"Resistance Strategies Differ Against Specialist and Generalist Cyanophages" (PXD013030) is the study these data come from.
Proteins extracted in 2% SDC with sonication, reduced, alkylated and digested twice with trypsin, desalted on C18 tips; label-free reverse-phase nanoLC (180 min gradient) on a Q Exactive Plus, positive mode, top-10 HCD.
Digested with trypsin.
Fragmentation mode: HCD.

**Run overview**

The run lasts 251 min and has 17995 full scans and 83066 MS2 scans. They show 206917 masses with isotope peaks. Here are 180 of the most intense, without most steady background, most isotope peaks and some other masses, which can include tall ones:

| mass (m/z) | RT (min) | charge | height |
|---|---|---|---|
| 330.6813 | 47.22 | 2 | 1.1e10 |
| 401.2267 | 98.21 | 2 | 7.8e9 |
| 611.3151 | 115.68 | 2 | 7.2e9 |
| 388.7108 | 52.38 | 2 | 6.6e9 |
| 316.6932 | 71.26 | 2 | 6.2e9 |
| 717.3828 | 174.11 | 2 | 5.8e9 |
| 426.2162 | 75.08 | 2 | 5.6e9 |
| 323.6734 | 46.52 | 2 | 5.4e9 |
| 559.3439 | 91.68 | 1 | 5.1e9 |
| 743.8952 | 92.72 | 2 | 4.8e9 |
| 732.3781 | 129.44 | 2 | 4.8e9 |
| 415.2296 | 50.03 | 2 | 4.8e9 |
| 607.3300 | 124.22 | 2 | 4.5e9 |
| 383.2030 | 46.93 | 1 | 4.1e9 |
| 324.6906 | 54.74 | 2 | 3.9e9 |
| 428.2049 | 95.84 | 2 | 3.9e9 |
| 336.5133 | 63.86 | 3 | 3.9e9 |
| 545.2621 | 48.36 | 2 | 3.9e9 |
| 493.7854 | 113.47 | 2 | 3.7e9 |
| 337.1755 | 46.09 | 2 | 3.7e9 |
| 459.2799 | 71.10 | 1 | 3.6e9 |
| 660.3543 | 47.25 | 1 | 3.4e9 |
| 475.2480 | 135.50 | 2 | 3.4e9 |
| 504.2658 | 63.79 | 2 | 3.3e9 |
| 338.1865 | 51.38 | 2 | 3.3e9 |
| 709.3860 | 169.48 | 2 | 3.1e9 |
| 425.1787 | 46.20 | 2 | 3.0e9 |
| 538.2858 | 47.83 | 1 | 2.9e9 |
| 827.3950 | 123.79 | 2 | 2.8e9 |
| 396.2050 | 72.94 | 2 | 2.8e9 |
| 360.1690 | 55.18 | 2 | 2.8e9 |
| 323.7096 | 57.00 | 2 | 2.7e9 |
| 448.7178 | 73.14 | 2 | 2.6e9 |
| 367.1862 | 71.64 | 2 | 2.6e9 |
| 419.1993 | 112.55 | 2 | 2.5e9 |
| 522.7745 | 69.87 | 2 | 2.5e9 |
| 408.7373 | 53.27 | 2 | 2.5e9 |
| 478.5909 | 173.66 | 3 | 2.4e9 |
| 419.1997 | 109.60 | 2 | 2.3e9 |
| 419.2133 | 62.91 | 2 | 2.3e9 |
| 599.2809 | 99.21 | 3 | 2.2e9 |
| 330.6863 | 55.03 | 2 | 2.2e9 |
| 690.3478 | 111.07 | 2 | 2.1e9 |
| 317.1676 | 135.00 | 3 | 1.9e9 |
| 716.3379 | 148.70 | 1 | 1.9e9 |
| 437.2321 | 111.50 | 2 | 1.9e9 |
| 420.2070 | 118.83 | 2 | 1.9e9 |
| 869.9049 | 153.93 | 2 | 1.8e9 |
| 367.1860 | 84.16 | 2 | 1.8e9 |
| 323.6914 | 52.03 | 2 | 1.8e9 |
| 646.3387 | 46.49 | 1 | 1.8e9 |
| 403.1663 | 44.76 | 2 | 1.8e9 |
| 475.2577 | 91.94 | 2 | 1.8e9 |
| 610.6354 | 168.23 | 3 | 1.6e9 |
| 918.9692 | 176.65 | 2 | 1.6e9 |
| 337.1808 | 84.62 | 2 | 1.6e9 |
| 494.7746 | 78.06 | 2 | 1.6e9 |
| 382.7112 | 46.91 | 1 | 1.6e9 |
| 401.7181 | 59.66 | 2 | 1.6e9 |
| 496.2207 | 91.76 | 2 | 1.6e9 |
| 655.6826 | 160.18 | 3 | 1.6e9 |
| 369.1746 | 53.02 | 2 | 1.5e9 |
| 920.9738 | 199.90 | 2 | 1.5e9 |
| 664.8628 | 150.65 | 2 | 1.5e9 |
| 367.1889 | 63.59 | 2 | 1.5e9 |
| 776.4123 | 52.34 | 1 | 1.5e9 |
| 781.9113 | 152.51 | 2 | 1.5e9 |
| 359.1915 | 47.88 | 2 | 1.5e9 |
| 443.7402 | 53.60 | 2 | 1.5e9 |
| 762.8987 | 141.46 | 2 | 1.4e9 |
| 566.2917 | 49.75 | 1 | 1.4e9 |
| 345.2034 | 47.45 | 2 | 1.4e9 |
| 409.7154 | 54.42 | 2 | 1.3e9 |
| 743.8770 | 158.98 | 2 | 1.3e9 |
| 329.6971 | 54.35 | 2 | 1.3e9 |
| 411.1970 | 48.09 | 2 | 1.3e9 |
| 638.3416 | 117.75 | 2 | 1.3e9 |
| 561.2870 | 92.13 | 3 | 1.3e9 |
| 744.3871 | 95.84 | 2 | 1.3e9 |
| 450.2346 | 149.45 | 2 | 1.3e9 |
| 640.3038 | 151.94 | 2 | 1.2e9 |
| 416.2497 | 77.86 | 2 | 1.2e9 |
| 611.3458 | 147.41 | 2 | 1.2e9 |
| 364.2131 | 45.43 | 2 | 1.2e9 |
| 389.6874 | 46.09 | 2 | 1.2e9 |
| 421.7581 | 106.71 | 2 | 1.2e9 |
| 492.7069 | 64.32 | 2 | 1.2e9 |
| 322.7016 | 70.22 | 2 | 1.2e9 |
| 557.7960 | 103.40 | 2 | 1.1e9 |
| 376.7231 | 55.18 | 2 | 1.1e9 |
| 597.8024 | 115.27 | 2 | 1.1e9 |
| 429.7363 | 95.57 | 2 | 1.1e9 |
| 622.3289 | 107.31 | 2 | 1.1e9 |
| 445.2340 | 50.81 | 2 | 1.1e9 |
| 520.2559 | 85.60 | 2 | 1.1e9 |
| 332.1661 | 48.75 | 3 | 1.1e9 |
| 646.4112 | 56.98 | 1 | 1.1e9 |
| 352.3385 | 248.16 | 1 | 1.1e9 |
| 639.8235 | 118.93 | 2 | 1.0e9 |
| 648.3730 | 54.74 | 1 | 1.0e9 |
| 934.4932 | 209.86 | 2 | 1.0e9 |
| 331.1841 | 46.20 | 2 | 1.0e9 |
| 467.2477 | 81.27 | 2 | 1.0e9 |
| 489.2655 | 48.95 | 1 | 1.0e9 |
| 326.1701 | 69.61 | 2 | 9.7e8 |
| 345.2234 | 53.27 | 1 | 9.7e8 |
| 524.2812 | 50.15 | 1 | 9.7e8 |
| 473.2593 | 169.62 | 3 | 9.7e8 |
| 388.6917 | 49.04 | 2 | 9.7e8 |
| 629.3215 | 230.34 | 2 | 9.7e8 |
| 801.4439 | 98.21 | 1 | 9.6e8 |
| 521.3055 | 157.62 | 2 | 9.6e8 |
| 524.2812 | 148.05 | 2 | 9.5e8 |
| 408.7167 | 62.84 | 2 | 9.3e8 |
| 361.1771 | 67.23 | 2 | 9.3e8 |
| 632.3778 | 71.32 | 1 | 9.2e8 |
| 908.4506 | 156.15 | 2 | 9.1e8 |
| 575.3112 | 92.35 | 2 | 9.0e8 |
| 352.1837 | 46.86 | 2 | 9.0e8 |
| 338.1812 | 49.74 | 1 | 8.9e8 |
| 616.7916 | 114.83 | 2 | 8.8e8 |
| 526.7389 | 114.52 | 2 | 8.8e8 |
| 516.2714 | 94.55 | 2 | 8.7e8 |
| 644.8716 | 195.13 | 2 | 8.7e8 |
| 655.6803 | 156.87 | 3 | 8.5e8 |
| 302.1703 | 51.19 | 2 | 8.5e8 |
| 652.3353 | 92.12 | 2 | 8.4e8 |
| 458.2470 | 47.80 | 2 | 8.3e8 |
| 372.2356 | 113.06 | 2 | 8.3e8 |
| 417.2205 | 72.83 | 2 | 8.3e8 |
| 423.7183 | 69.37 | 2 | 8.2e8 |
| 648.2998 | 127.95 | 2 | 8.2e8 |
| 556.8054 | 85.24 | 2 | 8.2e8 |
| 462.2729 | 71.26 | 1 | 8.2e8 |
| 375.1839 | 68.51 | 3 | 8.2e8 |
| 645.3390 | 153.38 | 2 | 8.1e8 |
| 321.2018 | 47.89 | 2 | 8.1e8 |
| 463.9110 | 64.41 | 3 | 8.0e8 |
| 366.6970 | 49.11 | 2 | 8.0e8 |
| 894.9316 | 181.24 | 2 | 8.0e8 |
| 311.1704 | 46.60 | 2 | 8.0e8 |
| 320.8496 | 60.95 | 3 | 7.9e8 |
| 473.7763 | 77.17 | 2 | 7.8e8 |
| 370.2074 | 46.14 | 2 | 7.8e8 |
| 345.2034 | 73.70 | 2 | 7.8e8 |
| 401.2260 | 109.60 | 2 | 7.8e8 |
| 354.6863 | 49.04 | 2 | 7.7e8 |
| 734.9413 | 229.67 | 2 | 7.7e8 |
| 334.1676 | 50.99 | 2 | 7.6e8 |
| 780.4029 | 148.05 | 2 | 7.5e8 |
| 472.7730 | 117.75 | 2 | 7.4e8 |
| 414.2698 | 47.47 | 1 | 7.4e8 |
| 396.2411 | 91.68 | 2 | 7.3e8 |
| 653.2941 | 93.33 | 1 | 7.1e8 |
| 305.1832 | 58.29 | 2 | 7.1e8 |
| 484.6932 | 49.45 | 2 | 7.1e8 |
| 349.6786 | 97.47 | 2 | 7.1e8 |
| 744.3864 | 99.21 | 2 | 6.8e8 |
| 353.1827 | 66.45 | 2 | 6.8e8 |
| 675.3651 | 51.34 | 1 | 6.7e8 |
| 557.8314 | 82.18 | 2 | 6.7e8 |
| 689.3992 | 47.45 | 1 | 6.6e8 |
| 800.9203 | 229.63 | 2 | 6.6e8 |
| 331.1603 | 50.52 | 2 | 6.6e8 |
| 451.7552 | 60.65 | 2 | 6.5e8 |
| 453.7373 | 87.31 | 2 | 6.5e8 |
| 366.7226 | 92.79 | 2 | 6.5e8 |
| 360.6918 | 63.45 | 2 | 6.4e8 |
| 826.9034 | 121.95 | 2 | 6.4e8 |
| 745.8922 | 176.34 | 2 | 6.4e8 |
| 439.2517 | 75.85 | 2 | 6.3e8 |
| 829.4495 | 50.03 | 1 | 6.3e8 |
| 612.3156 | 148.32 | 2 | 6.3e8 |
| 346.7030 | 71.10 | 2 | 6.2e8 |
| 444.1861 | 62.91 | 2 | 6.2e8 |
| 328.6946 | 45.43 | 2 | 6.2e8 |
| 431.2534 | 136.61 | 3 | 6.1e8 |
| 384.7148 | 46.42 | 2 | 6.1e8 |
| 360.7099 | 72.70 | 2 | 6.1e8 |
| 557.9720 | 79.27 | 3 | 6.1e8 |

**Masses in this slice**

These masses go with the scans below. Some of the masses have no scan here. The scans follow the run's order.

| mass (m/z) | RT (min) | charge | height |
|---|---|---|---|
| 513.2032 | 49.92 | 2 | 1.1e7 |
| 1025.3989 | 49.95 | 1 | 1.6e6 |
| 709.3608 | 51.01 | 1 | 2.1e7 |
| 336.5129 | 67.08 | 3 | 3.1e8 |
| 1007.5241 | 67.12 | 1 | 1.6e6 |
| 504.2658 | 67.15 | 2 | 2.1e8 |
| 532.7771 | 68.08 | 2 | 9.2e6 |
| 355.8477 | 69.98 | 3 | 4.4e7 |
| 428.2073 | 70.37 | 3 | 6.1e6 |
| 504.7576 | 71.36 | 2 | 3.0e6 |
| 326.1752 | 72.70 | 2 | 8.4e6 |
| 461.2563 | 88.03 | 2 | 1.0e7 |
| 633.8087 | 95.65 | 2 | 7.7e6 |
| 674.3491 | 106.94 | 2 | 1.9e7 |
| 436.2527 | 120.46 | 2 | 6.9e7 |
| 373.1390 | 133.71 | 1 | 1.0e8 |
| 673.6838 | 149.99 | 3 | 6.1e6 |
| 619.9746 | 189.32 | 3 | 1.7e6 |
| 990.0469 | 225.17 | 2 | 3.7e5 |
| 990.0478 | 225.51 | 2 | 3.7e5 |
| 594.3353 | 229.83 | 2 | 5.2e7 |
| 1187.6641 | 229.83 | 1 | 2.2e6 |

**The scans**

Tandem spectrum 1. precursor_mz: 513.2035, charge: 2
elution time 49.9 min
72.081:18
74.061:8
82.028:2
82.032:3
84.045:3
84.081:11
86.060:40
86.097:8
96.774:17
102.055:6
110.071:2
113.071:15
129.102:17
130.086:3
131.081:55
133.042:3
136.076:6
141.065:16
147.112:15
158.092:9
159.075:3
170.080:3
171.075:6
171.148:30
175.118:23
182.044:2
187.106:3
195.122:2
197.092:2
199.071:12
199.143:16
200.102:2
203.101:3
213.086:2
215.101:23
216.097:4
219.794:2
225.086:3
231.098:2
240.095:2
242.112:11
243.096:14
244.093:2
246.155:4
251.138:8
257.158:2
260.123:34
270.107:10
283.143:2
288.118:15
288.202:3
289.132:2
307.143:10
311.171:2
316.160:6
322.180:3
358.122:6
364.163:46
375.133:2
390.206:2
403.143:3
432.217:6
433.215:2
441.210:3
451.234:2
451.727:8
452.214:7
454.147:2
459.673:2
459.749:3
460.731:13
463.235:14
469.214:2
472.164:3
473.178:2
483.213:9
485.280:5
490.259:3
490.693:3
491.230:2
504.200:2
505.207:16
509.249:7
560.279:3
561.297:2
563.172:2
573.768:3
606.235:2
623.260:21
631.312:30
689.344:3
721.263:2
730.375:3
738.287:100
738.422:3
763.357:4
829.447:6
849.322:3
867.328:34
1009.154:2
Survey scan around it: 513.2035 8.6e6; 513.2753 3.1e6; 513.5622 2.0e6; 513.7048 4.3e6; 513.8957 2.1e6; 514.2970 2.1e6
Likeliest peptide: [Carbamidomethyl]-TEDC[Carbamidomethyl]VGC[Carbamidomethyl]K (0.85)
Ions assigned: 147.112 = y1+ | 307.143 = y2+ | 364.163 = y3+ | 463.235 = y4+ | 623.260 = y5+ | 738.287 = y6+ | 867.328 = y7+ | 159.075 = b1+ | 288.118 = b2+ | 403.143 = b3+ | 563.172 = b4+ | 129.102 = y1-H2O+ | 130.086 = y1-NH3+ | 289.132 = y2-H2O+ | 606.235 = y5-NH3+ | 721.263 = y6-NH3+ | 849.322 = y7-H2O+ | 270.107 = b2-H2O+ | 131.081 = a1+ | 260.123 = a2+ | 504.200 = prec-H2O++ | 375.133 = internal DC[Carbamidomethyl]V | 72.081 = V immonium | 74.061 = T immonium | 84.045 = E-H2O immonium | 84.081 = K-NH3 immonium | 102.055 = E immonium | 133.042 = C(cam) immonium

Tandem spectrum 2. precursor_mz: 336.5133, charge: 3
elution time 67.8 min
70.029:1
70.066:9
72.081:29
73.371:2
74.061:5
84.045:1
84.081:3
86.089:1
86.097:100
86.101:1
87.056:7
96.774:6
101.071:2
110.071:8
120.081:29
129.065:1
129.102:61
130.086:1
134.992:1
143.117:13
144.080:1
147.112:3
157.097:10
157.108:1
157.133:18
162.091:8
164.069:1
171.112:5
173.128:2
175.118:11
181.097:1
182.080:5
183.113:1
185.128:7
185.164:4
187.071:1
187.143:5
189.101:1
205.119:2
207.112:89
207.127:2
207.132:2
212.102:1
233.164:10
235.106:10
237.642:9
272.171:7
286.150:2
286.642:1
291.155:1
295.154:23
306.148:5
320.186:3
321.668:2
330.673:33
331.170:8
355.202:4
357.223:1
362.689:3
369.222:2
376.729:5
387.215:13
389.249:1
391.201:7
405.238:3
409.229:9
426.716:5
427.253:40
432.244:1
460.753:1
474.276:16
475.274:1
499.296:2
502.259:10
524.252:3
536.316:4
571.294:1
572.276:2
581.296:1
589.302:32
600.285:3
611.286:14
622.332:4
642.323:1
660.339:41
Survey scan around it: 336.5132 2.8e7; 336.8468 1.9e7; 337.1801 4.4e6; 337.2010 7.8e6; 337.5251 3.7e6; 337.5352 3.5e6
Likeliest peptide: SFIADGNKR (0.99)
Ions assigned: 175.118 = y1+ | 474.276 = y4+ | 237.642 = y4++ | 589.302 = y5+ | 295.154 = y5++ | 660.339 = y6+ | 330.673 = y6++ | 387.215 = y7++ | 460.753 = y8++ | 235.106 = b2+ | 157.108 = y1-H2O+ | 571.294 = y5-H2O+ | 572.276 = y5-NH3+ | 286.150 = y5-H2O++ | 286.642 = y5-NH3++ | 642.323 = y6-H2O+ | 321.668 = y6-H2O++ | 207.112 = a2+ | 157.133 = internal IA-CO | 185.128 = internal IA | 187.071 = internal AD | 84.081 = K-NH3 immonium | 86.097 = L/I immonium | 87.056 = N immonium | 120.081 = F immonium

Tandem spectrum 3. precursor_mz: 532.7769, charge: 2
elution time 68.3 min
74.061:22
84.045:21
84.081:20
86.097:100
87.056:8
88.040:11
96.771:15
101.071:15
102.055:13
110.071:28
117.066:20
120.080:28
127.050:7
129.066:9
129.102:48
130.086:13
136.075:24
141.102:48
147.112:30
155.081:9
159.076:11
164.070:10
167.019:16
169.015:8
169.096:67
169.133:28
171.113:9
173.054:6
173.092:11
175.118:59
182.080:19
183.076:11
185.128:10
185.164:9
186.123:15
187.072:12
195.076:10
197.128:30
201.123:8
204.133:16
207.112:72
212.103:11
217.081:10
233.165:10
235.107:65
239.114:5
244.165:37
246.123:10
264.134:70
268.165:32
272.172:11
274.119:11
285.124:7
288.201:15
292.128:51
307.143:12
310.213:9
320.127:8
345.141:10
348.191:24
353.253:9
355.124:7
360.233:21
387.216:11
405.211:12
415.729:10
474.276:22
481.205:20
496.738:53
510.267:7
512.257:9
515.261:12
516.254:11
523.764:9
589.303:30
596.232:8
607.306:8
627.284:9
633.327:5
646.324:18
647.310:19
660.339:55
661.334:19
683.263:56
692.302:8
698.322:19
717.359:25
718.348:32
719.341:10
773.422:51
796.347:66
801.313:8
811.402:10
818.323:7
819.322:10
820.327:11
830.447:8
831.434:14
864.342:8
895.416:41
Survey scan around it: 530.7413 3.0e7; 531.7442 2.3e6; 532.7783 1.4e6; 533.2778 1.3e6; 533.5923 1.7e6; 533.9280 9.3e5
Against scan 2, this peptide measures about 57.02 Da heavier. The peaks in common include that scan's y1+, y4+, y5+, y6+ and y7++. Moved by the same mass: that scan's b2+ to 292.128.
Likeliest peptide: [Carbamidomethyl]-SFIADGNKR (0.50)
Ions assigned: 175.118 = y1+ | 474.276 = y4+ | 589.303 = y5+ | 660.339 = y6+ | 773.422 = y7+ | 387.216 = y7++ | 292.128 = b2+ | 405.211 = b3+ | 274.119 = b2-H2O+ | 117.066 = a1+ | 264.134 = a2+ | 84.081 = K-NH3 immonium | 86.097 = L/I immonium | 87.056 = N immonium | 88.040 = D immonium | 120.080 = F immonium

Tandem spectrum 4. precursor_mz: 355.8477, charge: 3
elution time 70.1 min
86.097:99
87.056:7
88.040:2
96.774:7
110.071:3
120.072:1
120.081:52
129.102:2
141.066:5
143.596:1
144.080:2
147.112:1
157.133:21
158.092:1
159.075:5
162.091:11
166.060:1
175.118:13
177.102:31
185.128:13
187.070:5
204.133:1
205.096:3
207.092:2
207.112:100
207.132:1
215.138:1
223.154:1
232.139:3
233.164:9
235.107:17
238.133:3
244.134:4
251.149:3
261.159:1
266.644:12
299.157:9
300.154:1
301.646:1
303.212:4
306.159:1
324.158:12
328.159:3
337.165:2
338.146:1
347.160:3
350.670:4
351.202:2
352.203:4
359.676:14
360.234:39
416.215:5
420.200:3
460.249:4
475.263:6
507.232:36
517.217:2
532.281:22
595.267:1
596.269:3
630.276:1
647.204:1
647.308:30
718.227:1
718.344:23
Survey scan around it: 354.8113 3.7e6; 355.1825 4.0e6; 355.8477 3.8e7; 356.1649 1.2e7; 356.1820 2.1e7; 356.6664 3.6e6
Against scan 2, the neutral mass is about 58.00 Da heavier. Recurring here: that scan's b2+ and y1+. Moved by the same mass, divided by the ion's charge: scan 2's y4+ to 532.281, y4++ to 266.644, y5+ to 647.308, y5++ to 324.158, y6+ to 718.344.
Likeliest peptide: SFIADGNK[Carboxymethyl]R (0.55)
Ions assigned: 175.118 = y1+ | 475.263 = y3+ | 238.133 = y3++ | 532.281 = y4+ | 266.644 = y4++ | 647.308 = y5+ | 324.158 = y5++ | 718.344 = y6+ | 359.676 = y6++ | 416.215 = y7++ | 235.107 = b2+ | 158.092 = y1-NH3+ | 630.276 = y5-NH3+ | 350.670 = y6-H2O++ | 207.112 = a2+ | 157.133 = internal IA-CO | 159.075 = internal AD-CO | 185.128 = internal IA | 187.070 = internal AD | 233.164 = internal FI-CO | 261.159 = internal FI | 300.154 = internal IAD | 86.097 = L/I immonium | 87.056 = N immonium | 88.040 = D immonium | 120.081 = F immonium

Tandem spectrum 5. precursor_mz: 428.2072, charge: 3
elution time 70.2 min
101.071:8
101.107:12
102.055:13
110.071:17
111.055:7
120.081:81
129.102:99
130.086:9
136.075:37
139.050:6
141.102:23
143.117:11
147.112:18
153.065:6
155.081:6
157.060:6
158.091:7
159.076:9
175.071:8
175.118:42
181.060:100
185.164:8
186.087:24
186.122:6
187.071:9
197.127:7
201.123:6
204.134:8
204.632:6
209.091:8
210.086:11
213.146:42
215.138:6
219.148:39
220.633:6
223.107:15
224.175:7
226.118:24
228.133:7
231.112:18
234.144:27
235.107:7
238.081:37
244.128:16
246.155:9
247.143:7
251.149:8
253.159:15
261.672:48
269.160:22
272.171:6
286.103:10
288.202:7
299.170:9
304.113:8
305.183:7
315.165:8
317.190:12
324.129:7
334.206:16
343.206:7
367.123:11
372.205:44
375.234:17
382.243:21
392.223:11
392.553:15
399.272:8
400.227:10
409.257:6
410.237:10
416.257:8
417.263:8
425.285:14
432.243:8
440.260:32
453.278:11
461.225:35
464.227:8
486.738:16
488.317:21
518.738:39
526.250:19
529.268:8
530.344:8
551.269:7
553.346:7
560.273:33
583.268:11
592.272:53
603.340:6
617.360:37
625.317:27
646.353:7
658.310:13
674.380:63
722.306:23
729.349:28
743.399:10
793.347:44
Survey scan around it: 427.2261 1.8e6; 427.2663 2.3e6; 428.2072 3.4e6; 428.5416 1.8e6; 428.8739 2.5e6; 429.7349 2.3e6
Likeliest peptide: VFDKAEEM[Oxidation]AAR (0.99)
Ions assigned: 175.118 = y1+ | 246.155 = y2+ | 317.190 = y3+ | 464.227 = y4+ | 722.306 = y6+ | 793.347 = y7+ | 461.225 = y8++ | 518.738 = y9++ | 592.272 = y10++ | 247.143 = b2+ | 158.091 = y1-NH3+ | 400.227 = y4-CH4SO+ | 529.268 = y5-CH4SO+ | 658.310 = y6-CH4SO+ | 729.349 = y7-CH4SO+ | 486.738 = y9-CH4SO++ | 560.273 = y10-CH4SO++ | 583.268 = y10-H2O++ | 219.148 = a2+ | 315.165 = internal DKA | 101.107 = K immonium | 102.055 = E immonium | 120.081 = F immonium

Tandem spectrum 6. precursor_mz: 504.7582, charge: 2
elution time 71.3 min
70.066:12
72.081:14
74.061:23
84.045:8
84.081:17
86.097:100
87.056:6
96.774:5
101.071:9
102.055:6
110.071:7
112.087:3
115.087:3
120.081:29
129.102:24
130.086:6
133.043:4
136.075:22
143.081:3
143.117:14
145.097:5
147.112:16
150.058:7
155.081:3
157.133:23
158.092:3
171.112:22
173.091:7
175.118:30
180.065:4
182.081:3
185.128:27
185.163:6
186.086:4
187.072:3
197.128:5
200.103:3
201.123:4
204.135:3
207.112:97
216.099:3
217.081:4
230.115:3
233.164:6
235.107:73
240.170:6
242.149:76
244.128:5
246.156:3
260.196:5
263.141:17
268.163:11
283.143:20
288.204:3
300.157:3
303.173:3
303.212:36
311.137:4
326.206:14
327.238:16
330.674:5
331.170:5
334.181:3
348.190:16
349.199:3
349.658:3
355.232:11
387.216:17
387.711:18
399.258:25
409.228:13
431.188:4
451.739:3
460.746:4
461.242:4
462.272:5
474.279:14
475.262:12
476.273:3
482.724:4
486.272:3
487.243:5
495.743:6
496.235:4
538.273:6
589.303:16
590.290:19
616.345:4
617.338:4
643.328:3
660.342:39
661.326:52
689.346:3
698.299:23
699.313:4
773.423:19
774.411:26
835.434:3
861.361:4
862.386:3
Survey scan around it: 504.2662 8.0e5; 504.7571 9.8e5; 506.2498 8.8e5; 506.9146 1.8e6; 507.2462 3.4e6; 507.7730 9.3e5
Against scan 2, this peptide measures about 0.98 Da heavier. Shared peaks include that scan's b2+ and y1+. Shifted by that mass, divided by the ion's charge: scan 2's y4+ to 475.262, y5+ to 590.290, y6+ to 661.326, y6++ to 331.170, y7++ to 387.711.
Likeliest peptide: SFIADGN[Deamidated]KR (0.98)
Ions assigned: 175.118 = y1+ | 303.212 = y2+ | 475.262 = y4+ | 590.290 = y5+ | 661.326 = y6+ | 331.170 = y6++ | 774.411 = y7+ | 387.711 = y7++ | 461.242 = y8++ | 235.107 = b2+ | 348.190 = b3+ | 158.092 = y1-NH3+ | 643.328 = y6-H2O+ | 207.112 = a2+ | 300.157 = internal IAD | 84.081 = K-NH3 immonium | 86.097 = L/I immonium | 112.087 = R-NH3 immonium | 120.081 = F immonium

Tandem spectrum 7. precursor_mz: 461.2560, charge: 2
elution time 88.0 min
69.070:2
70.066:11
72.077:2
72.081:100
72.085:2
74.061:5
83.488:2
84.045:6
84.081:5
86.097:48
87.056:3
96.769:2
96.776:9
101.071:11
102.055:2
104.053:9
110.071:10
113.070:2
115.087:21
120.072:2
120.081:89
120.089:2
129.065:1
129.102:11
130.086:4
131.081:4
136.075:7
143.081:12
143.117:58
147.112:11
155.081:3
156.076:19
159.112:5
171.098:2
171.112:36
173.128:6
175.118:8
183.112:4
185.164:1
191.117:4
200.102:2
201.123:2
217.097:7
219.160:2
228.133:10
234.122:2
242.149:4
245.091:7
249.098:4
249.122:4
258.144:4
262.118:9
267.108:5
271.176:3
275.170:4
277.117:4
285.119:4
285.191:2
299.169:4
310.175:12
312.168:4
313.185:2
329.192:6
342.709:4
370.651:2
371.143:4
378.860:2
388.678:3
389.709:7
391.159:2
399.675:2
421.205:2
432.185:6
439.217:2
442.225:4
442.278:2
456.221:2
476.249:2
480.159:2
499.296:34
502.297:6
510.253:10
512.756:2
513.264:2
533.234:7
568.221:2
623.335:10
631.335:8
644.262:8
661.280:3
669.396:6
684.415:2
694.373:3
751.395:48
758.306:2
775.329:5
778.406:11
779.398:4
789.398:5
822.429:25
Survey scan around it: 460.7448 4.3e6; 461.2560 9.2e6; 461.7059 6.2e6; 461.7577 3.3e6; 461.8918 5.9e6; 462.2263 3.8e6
Likeliest peptide: VAGAIAEYK (0.99)
Ions assigned: 147.112 = y1+ | 310.175 = y2+ | 439.217 = y3+ | 510.253 = y4+ | 623.335 = y5+ | 312.168 = y5++ | 694.373 = y6+ | 751.395 = y7+ | 822.429 = y8+ | 171.112 = b2+ | 228.133 = b3+ | 299.169 = b4+ | 129.102 = y1-H2O+ | 130.086 = y1-NH3+ | 421.205 = y3-H2O+ | 143.117 = a2+ | 271.176 = a4+ | 101.071 = internal AG-CO | 129.065 = internal AG | 200.102 = internal AGA | 242.149 = internal GAI | 313.185 = internal AGAI | 72.081 = V immonium | 84.045 = E-H2O immonium | 84.081 = K-NH3 immonium | 86.097 = L/I immonium | 102.055 = E immonium | 136.075 = Y immonium

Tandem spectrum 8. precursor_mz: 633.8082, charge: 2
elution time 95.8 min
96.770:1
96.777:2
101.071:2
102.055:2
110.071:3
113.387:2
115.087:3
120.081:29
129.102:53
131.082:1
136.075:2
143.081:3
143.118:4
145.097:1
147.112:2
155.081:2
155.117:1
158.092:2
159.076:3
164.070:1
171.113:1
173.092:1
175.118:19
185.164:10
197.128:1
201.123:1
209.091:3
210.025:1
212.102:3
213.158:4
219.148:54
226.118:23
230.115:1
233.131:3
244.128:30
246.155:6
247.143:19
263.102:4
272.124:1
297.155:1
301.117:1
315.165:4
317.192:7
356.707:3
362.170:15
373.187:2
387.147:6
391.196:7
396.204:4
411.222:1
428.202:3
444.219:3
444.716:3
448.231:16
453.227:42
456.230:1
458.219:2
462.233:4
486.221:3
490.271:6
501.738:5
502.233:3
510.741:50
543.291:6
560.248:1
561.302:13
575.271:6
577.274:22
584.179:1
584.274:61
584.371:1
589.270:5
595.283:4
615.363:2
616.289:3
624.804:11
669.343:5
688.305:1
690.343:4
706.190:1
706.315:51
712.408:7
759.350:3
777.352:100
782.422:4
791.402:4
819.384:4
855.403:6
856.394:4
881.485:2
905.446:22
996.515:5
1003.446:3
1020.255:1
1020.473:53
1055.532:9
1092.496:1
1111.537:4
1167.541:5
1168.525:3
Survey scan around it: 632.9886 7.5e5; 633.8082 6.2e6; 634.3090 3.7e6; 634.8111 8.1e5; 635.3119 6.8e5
Compared with scan 5, the neutral mass is about 16.00 Da lighter. The peaks in common include that scan's b2+, y1+, y2+ and y3+. Moved by the same mass, divided by the ion's charge: that scan's y4+ to 448.231, y6+ to 706.315, y7+ to 777.352, y8++ to 453.227, y9++ to 510.741.
Likeliest peptide: VFDKAEEMAAR (0.99)
Ions assigned: 175.118 = y1+ | 246.155 = y2+ | 317.192 = y3+ | 448.231 = y4+ | 577.274 = y5+ | 706.315 = y6+ | 777.352 = y7+ | 905.446 = y8+ | 453.227 = y8++ | 1020.473 = y9+ | 510.741 = y9++ | 1167.541 = y10+ | 584.274 = y10++ | 247.143 = b2+ | 362.170 = b3+ | 561.302 = b5+ | 690.343 = b6+ | 819.384 = b7+ | 1092.496 = b10+ | 158.092 = y1-NH3+ | 560.248 = y5-NH3+ | 688.305 = y6-H2O+ | 444.219 = y8-H2O++ | 444.716 = y8-NH3++ | 501.738 = y9-H2O++ | 575.271 = y10-H2O++ | 543.291 = b5-H2O+ | 1003.446 = b9-H2O+ | 502.233 = b9-H2O++ | 219.148 = a2+ | 624.804 = prec-H2O++ | 115.087 = internal AA-CO | 143.081 = internal AA | 244.128 = internal DK | 263.102 = internal FD | 315.165 = internal DKA | 391.196 = internal FDK | 458.219 = internal KAEE | 462.233 = internal FDKA | 102.055 = E immonium | 120.081 = F immonium

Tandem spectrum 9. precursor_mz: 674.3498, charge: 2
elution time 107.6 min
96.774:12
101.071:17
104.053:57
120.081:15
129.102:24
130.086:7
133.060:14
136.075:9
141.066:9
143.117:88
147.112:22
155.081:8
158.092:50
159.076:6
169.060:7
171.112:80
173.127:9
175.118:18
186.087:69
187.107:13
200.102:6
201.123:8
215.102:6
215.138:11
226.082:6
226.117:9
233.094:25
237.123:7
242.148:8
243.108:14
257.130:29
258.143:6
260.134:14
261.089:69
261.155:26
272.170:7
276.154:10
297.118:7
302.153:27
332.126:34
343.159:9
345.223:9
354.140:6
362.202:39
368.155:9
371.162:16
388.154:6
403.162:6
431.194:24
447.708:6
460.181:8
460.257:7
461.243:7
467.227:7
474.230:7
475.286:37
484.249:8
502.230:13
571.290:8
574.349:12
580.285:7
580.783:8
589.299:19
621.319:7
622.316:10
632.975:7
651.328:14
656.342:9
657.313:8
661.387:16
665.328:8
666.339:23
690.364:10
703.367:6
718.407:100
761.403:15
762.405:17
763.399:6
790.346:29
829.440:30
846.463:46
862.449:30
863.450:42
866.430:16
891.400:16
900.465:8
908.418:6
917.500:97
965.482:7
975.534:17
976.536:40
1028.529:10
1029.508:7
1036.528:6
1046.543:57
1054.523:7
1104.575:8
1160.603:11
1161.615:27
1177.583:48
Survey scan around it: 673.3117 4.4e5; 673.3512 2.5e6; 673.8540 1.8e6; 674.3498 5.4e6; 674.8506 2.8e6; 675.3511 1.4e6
Likeliest peptide: AVMEAQGSVLTNK (0.99)
Ions assigned: 147.112 = y1+ | 261.155 = y2+ | 362.202 = y3+ | 475.286 = y4+ | 574.349 = y5+ | 661.387 = y6+ | 718.407 = y7+ | 846.463 = y8+ | 917.500 = y9+ | 1046.543 = y10+ | 1177.583 = y11+ | 589.299 = y11++ | 171.112 = b2+ | 302.153 = b3+ | 431.194 = b4+ | 502.230 = b5+ | 129.102 = y1-H2O+ | 130.086 = y1-NH3+ | 829.440 = y8-NH3+ | 1028.529 = y10-H2O+ | 1029.508 = y10-NH3+ | 580.285 = y11-H2O++ | 580.783 = y11-NH3++ | 143.117 = a2+ | 158.092 = internal QG-CO | 186.087 = internal QG | 187.107 = internal SV | 200.102 = internal AQ | 215.138 = internal LT | 233.094 = internal ME-CO | 261.089 = internal ME | 332.126 = internal MEA | 460.181 = internal MEAQ | 101.071 = Q immonium | 104.053 = M immonium

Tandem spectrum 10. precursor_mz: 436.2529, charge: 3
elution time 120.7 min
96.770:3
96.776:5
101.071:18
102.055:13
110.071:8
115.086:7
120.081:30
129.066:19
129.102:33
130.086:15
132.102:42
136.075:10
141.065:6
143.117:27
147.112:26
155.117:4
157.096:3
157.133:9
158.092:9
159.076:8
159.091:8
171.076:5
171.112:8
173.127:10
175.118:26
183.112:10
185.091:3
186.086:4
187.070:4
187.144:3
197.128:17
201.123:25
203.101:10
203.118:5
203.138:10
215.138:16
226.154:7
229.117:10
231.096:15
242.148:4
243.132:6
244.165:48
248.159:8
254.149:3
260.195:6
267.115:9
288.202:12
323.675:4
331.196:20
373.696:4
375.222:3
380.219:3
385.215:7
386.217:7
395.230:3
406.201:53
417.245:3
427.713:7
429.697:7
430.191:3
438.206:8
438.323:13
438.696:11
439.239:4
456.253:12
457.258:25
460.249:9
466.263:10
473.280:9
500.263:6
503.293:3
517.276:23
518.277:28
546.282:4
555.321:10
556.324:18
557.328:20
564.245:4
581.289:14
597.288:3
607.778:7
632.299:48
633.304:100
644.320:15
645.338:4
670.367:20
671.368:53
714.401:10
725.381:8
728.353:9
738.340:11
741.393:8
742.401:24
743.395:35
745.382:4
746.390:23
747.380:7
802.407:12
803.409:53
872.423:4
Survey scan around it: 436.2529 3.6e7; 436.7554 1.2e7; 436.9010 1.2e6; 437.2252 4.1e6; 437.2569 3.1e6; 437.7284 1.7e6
Likeliest peptide: no confident match

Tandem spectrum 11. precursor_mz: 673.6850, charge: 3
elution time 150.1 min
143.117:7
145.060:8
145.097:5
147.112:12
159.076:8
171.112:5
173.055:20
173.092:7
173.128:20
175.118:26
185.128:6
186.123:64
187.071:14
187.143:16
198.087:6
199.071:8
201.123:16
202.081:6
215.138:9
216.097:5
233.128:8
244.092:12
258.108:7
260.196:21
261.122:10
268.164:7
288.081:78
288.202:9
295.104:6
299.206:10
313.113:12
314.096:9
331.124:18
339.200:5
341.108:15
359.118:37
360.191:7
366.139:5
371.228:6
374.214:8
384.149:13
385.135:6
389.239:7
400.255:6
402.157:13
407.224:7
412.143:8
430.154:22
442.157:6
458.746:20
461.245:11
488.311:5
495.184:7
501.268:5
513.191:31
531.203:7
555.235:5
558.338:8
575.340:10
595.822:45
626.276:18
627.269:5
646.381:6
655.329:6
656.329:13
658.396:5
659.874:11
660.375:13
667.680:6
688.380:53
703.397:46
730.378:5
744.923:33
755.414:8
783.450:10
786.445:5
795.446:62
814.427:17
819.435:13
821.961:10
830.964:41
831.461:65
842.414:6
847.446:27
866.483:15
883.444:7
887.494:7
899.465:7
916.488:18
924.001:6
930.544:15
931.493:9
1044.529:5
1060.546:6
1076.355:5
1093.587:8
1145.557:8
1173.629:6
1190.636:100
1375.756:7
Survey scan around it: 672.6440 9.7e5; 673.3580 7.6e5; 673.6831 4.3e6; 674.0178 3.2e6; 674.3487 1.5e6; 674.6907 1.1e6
Likeliest peptide: N[Deamidated]GDAATIGKPYVQGASVELK (0.98)
Ions assigned: 147.112 = y1+ | 260.196 = y2+ | 389.239 = y3+ | 488.311 = y4+ | 575.340 = y5+ | 646.381 = y6+ | 703.397 = y7+ | 831.461 = y8+ | 1093.587 = y10+ | 1190.636 = y11+ | 595.822 = y11++ | 659.874 = y12++ | 1375.756 = y13+ | 688.380 = y13++ | 744.923 = y14++ | 795.446 = y15++ | 830.964 = y16++ | 866.483 = y17++ | 924.001 = y18++ | 173.055 = b2+ | 288.081 = b3+ | 359.118 = b4+ | 430.154 = b5+ | 531.203 = b6+ | 371.228 = y3-H2O+ | 814.427 = y8-NH3+ | 407.224 = y8-H2O++ | 786.445 = y15-H2O++ | 821.961 = y16-H2O++ | 341.108 = b4-H2O+ | 412.143 = b5-H2O+ | 513.191 = b6-H2O+ | 626.276 = b7-H2O+ | 627.269 = b7-NH3+ | 145.060 = a2+ | 331.124 = a4+ | 667.680 = prec-H2O+++ | 143.117 = internal IG-CO | 145.097 = internal AT-CO | 159.076 = internal AS | 171.112 = internal IG | 173.092 = internal AT | 186.123 = internal GK | 187.071 = internal DA | 187.143 = internal TI-CO | 198.087 = internal GAS-H2O | 215.138 = internal TI | 216.097 = internal GAS | 233.128 = internal PY-CO | 244.092 = internal GDA | 258.108 = internal DAA | 261.122 = internal PY | 299.206 = internal IGK | 360.191 = internal PYV | 400.255 = internal TIGK | 660.375 = y12++ M+1

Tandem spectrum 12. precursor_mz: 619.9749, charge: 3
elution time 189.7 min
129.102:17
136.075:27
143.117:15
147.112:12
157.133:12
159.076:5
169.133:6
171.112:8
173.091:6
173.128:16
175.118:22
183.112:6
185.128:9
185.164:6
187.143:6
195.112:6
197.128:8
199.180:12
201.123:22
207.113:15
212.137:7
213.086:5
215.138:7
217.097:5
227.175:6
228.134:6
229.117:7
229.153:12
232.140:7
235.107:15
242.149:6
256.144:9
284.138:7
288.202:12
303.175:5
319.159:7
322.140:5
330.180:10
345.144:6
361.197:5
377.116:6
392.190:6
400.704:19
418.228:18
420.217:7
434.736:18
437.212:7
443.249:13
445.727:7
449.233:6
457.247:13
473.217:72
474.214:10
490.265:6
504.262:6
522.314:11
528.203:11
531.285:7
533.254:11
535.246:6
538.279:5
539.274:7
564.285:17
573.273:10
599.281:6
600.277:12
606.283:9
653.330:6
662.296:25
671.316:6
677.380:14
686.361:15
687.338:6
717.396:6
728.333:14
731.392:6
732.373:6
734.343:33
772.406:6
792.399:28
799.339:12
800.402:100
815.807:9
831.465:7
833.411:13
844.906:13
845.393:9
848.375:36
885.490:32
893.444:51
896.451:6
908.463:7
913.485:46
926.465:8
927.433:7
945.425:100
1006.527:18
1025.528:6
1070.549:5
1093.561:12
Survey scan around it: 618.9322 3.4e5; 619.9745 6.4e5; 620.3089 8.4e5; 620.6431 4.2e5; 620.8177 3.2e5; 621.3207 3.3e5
Likeliest peptide: FGRPDLNLPWEDVGDK (0.99)
Ions assigned: 147.112 = y1+ | 319.159 = y3+ | 418.228 = y4+ | 533.254 = y5+ | 662.296 = y6+ | 848.375 = y7+ | 945.425 = y8+ | 473.217 = y8++ | 361.197 = b3+ | 573.273 = b5+ | 686.361 = b6+ | 800.402 = b7+ | 400.704 = b7++ | 913.485 = b8+ | 457.247 = b8++ | 129.102 = y1-H2O+ | 392.190 = b7-NH3++ | 896.451 = b8-NH3+ | 772.406 = a7+ | 885.490 = a8+ | 528.203 = internal PWED

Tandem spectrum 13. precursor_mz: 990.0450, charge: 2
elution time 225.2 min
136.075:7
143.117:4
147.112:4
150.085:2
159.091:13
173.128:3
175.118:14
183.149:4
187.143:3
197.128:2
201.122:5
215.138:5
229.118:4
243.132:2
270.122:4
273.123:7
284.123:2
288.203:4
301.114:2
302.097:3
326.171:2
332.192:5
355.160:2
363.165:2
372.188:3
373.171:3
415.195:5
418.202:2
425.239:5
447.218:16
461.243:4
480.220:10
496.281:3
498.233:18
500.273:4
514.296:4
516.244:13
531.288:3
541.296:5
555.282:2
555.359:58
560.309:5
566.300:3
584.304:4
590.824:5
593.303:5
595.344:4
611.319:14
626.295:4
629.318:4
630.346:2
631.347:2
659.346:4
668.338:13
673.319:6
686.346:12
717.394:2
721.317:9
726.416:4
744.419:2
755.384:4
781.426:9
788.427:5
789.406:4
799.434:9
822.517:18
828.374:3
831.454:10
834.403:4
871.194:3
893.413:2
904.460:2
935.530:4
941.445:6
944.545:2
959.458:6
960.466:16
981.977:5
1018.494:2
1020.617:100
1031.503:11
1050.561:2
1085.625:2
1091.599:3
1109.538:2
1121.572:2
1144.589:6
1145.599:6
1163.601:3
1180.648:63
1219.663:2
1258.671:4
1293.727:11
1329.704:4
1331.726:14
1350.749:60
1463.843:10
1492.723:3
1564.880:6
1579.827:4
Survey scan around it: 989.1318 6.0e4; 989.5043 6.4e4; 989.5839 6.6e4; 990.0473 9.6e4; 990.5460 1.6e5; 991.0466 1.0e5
Likeliest peptide: EVWTLGLC[Carbamidomethyl]PTPAVPGLIR (0.99)
Ions assigned: 175.118 = y1+ | 288.203 = y2+ | 555.359 = y5+ | 822.517 = y8+ | 1020.617 = y10+ | 1180.648 = y11+ | 590.824 = y11++ | 1293.727 = y12+ | 1350.749 = y13+ | 1463.843 = y14+ | 1564.880 = y15+ | 229.118 = b2+ | 415.195 = b3+ | 516.244 = b4+ | 629.318 = b5+ | 686.346 = b6+ | 799.434 = b7+ | 959.458 = b8+ | 498.233 = b4-H2O+ | 611.319 = b5-H2O+ | 668.338 = b6-H2O+ | 781.426 = b7-H2O+ | 941.445 = b8-H2O+ | 201.122 = a2+ | 187.143 = internal TL-CO | 197.128 = internal VP | 215.138 = internal TL | 159.091 = W immonium

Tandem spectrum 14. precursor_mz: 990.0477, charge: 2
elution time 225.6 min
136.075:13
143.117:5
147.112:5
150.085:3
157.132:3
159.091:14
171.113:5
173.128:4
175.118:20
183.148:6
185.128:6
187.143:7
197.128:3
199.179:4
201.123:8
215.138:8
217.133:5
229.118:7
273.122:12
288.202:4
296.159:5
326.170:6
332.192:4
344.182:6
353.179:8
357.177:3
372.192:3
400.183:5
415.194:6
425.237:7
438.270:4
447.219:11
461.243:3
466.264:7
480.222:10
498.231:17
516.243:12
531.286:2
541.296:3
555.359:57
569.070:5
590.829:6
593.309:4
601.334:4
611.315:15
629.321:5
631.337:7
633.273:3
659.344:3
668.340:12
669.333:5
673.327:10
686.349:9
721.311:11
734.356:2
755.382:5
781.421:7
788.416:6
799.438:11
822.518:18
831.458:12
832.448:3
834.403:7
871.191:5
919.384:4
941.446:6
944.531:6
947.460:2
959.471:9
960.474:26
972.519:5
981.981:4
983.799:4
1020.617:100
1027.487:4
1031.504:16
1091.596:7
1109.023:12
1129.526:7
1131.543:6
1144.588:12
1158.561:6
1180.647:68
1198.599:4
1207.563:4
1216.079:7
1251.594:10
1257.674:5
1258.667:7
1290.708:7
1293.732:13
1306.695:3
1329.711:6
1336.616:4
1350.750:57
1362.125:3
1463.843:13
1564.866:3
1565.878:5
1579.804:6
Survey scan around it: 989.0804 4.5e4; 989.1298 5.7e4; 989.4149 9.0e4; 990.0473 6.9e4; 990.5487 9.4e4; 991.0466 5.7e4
Same precursor as scan 13 and at about the same time. Recurring here: scan 13's y5+, y8+, y10+, y11+, y11++, y12+, y13+ and y14+.
Likeliest peptide: EVWTLGLC[Carbamidomethyl]PTPAVPGLIR (0.90)
Ions assigned: 175.118 = y1+ | 288.202 = y2+ | 555.359 = y5+ | 822.518 = y8+ | 1020.617 = y10+ | 1180.647 = y11+ | 590.829 = y11++ | 1293.732 = y12+ | 1350.750 = y13+ | 1463.843 = y14+ | 229.118 = b2+ | 415.194 = b3+ | 516.243 = b4+ | 629.321 = b5+ | 686.349 = b6+ | 799.438 = b7+ | 959.471 = b8+ | 498.231 = b4-H2O+ | 611.315 = b5-H2O+ | 668.340 = b6-H2O+ | 781.421 = b7-H2O+ | 941.446 = b8-H2O+ | 201.123 = a2+ | 601.334 = a5+ | 143.117 = internal LG-CO | 171.113 = internal LG | 187.143 = internal TL-CO | 197.128 = internal VP | 215.138 = internal TL | 296.159 = internal PTP | 466.264 = internal PTPAV | 159.091 = W immonium

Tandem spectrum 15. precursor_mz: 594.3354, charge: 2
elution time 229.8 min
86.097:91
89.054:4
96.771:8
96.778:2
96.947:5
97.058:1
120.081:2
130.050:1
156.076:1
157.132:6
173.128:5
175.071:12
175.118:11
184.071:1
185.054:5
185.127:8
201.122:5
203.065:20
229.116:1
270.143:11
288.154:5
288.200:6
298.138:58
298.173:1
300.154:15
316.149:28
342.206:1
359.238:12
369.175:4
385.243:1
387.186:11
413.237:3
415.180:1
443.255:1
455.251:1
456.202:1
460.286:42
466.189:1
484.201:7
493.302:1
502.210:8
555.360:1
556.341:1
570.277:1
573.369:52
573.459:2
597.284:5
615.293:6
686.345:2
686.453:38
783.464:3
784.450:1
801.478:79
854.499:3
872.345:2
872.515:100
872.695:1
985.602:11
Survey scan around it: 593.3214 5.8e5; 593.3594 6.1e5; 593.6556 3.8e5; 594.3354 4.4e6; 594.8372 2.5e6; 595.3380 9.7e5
Likeliest peptide: DSLADLLTALR (0.99)
Ions assigned: 175.118 = y1+ | 288.200 = y2+ | 359.238 = y3+ | 460.286 = y4+ | 573.369 = y5+ | 686.453 = y6+ | 801.478 = y7+ | 872.515 = y8+ | 985.602 = y9+ | 493.302 = y9++ | 203.065 = b2+ | 316.149 = b3+ | 387.186 = b4+ | 502.210 = b5+ | 615.293 = b6+ | 443.255 = y4-NH3+ | 555.360 = y5-H2O+ | 556.341 = y5-NH3+ | 783.464 = y7-H2O+ | 784.450 = y7-NH3+ | 854.499 = y8-H2O+ | 185.054 = b2-H2O+ | 298.138 = b3-H2O+ | 369.175 = b4-H2O+ | 484.201 = b5-H2O+ | 597.284 = b6-H2O+ | 175.071 = a2+ | 288.154 = a3+ | 157.132 = internal LA-CO | 173.128 = internal SL-CO | 185.127 = internal LA | 201.122 = internal SL | 229.116 = internal DL | 300.154 = internal LAD | 413.237 = internal LADL | 86.097 = L/I immonium

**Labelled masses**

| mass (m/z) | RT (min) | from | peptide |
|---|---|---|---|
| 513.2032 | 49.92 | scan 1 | [Carbamidomethyl]-TEDC[Carbamidomethyl]VGC[Carbamidomethyl]K |
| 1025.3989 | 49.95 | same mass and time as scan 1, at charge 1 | [Carbamidomethyl]-TEDC[Carbamidomethyl]VGC[Carbamidomethyl]K |
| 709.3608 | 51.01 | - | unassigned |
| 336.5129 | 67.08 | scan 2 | SFIADGNKR |
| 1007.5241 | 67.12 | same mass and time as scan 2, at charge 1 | SFIADGNKR |
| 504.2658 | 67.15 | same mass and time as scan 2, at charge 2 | SFIADGNKR |
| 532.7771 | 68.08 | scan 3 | [Carbamidomethyl]-SFIADGNKR (uncertain) |
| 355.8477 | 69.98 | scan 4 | SFIADGNK[Carboxymethyl]R (uncertain) |
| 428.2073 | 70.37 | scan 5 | VFDKAEEM[Oxidation]AAR |
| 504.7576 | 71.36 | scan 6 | SFIADGN[Deamidated]KR |
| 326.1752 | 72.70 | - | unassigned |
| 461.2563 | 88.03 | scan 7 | VAGAIAEYK |
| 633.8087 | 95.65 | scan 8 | VFDKAEEMAAR |
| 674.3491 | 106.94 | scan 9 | AVMEAQGSVLTNK |
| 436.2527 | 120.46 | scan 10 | unassigned |
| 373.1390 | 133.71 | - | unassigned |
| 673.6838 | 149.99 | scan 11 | N[Deamidated]GDAATIGKPYVQGASVELK |
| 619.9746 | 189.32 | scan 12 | FGRPDLNLPWEDVGDK |
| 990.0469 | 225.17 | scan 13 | EVWTLGLC[Carbamidomethyl]PTPAVPGLIR |
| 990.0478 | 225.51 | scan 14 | EVWTLGLC[Carbamidomethyl]PTPAVPGLIR |
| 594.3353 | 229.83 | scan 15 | DSLADLLTALR |
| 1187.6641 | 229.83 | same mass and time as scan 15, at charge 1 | DSLADLLTALR |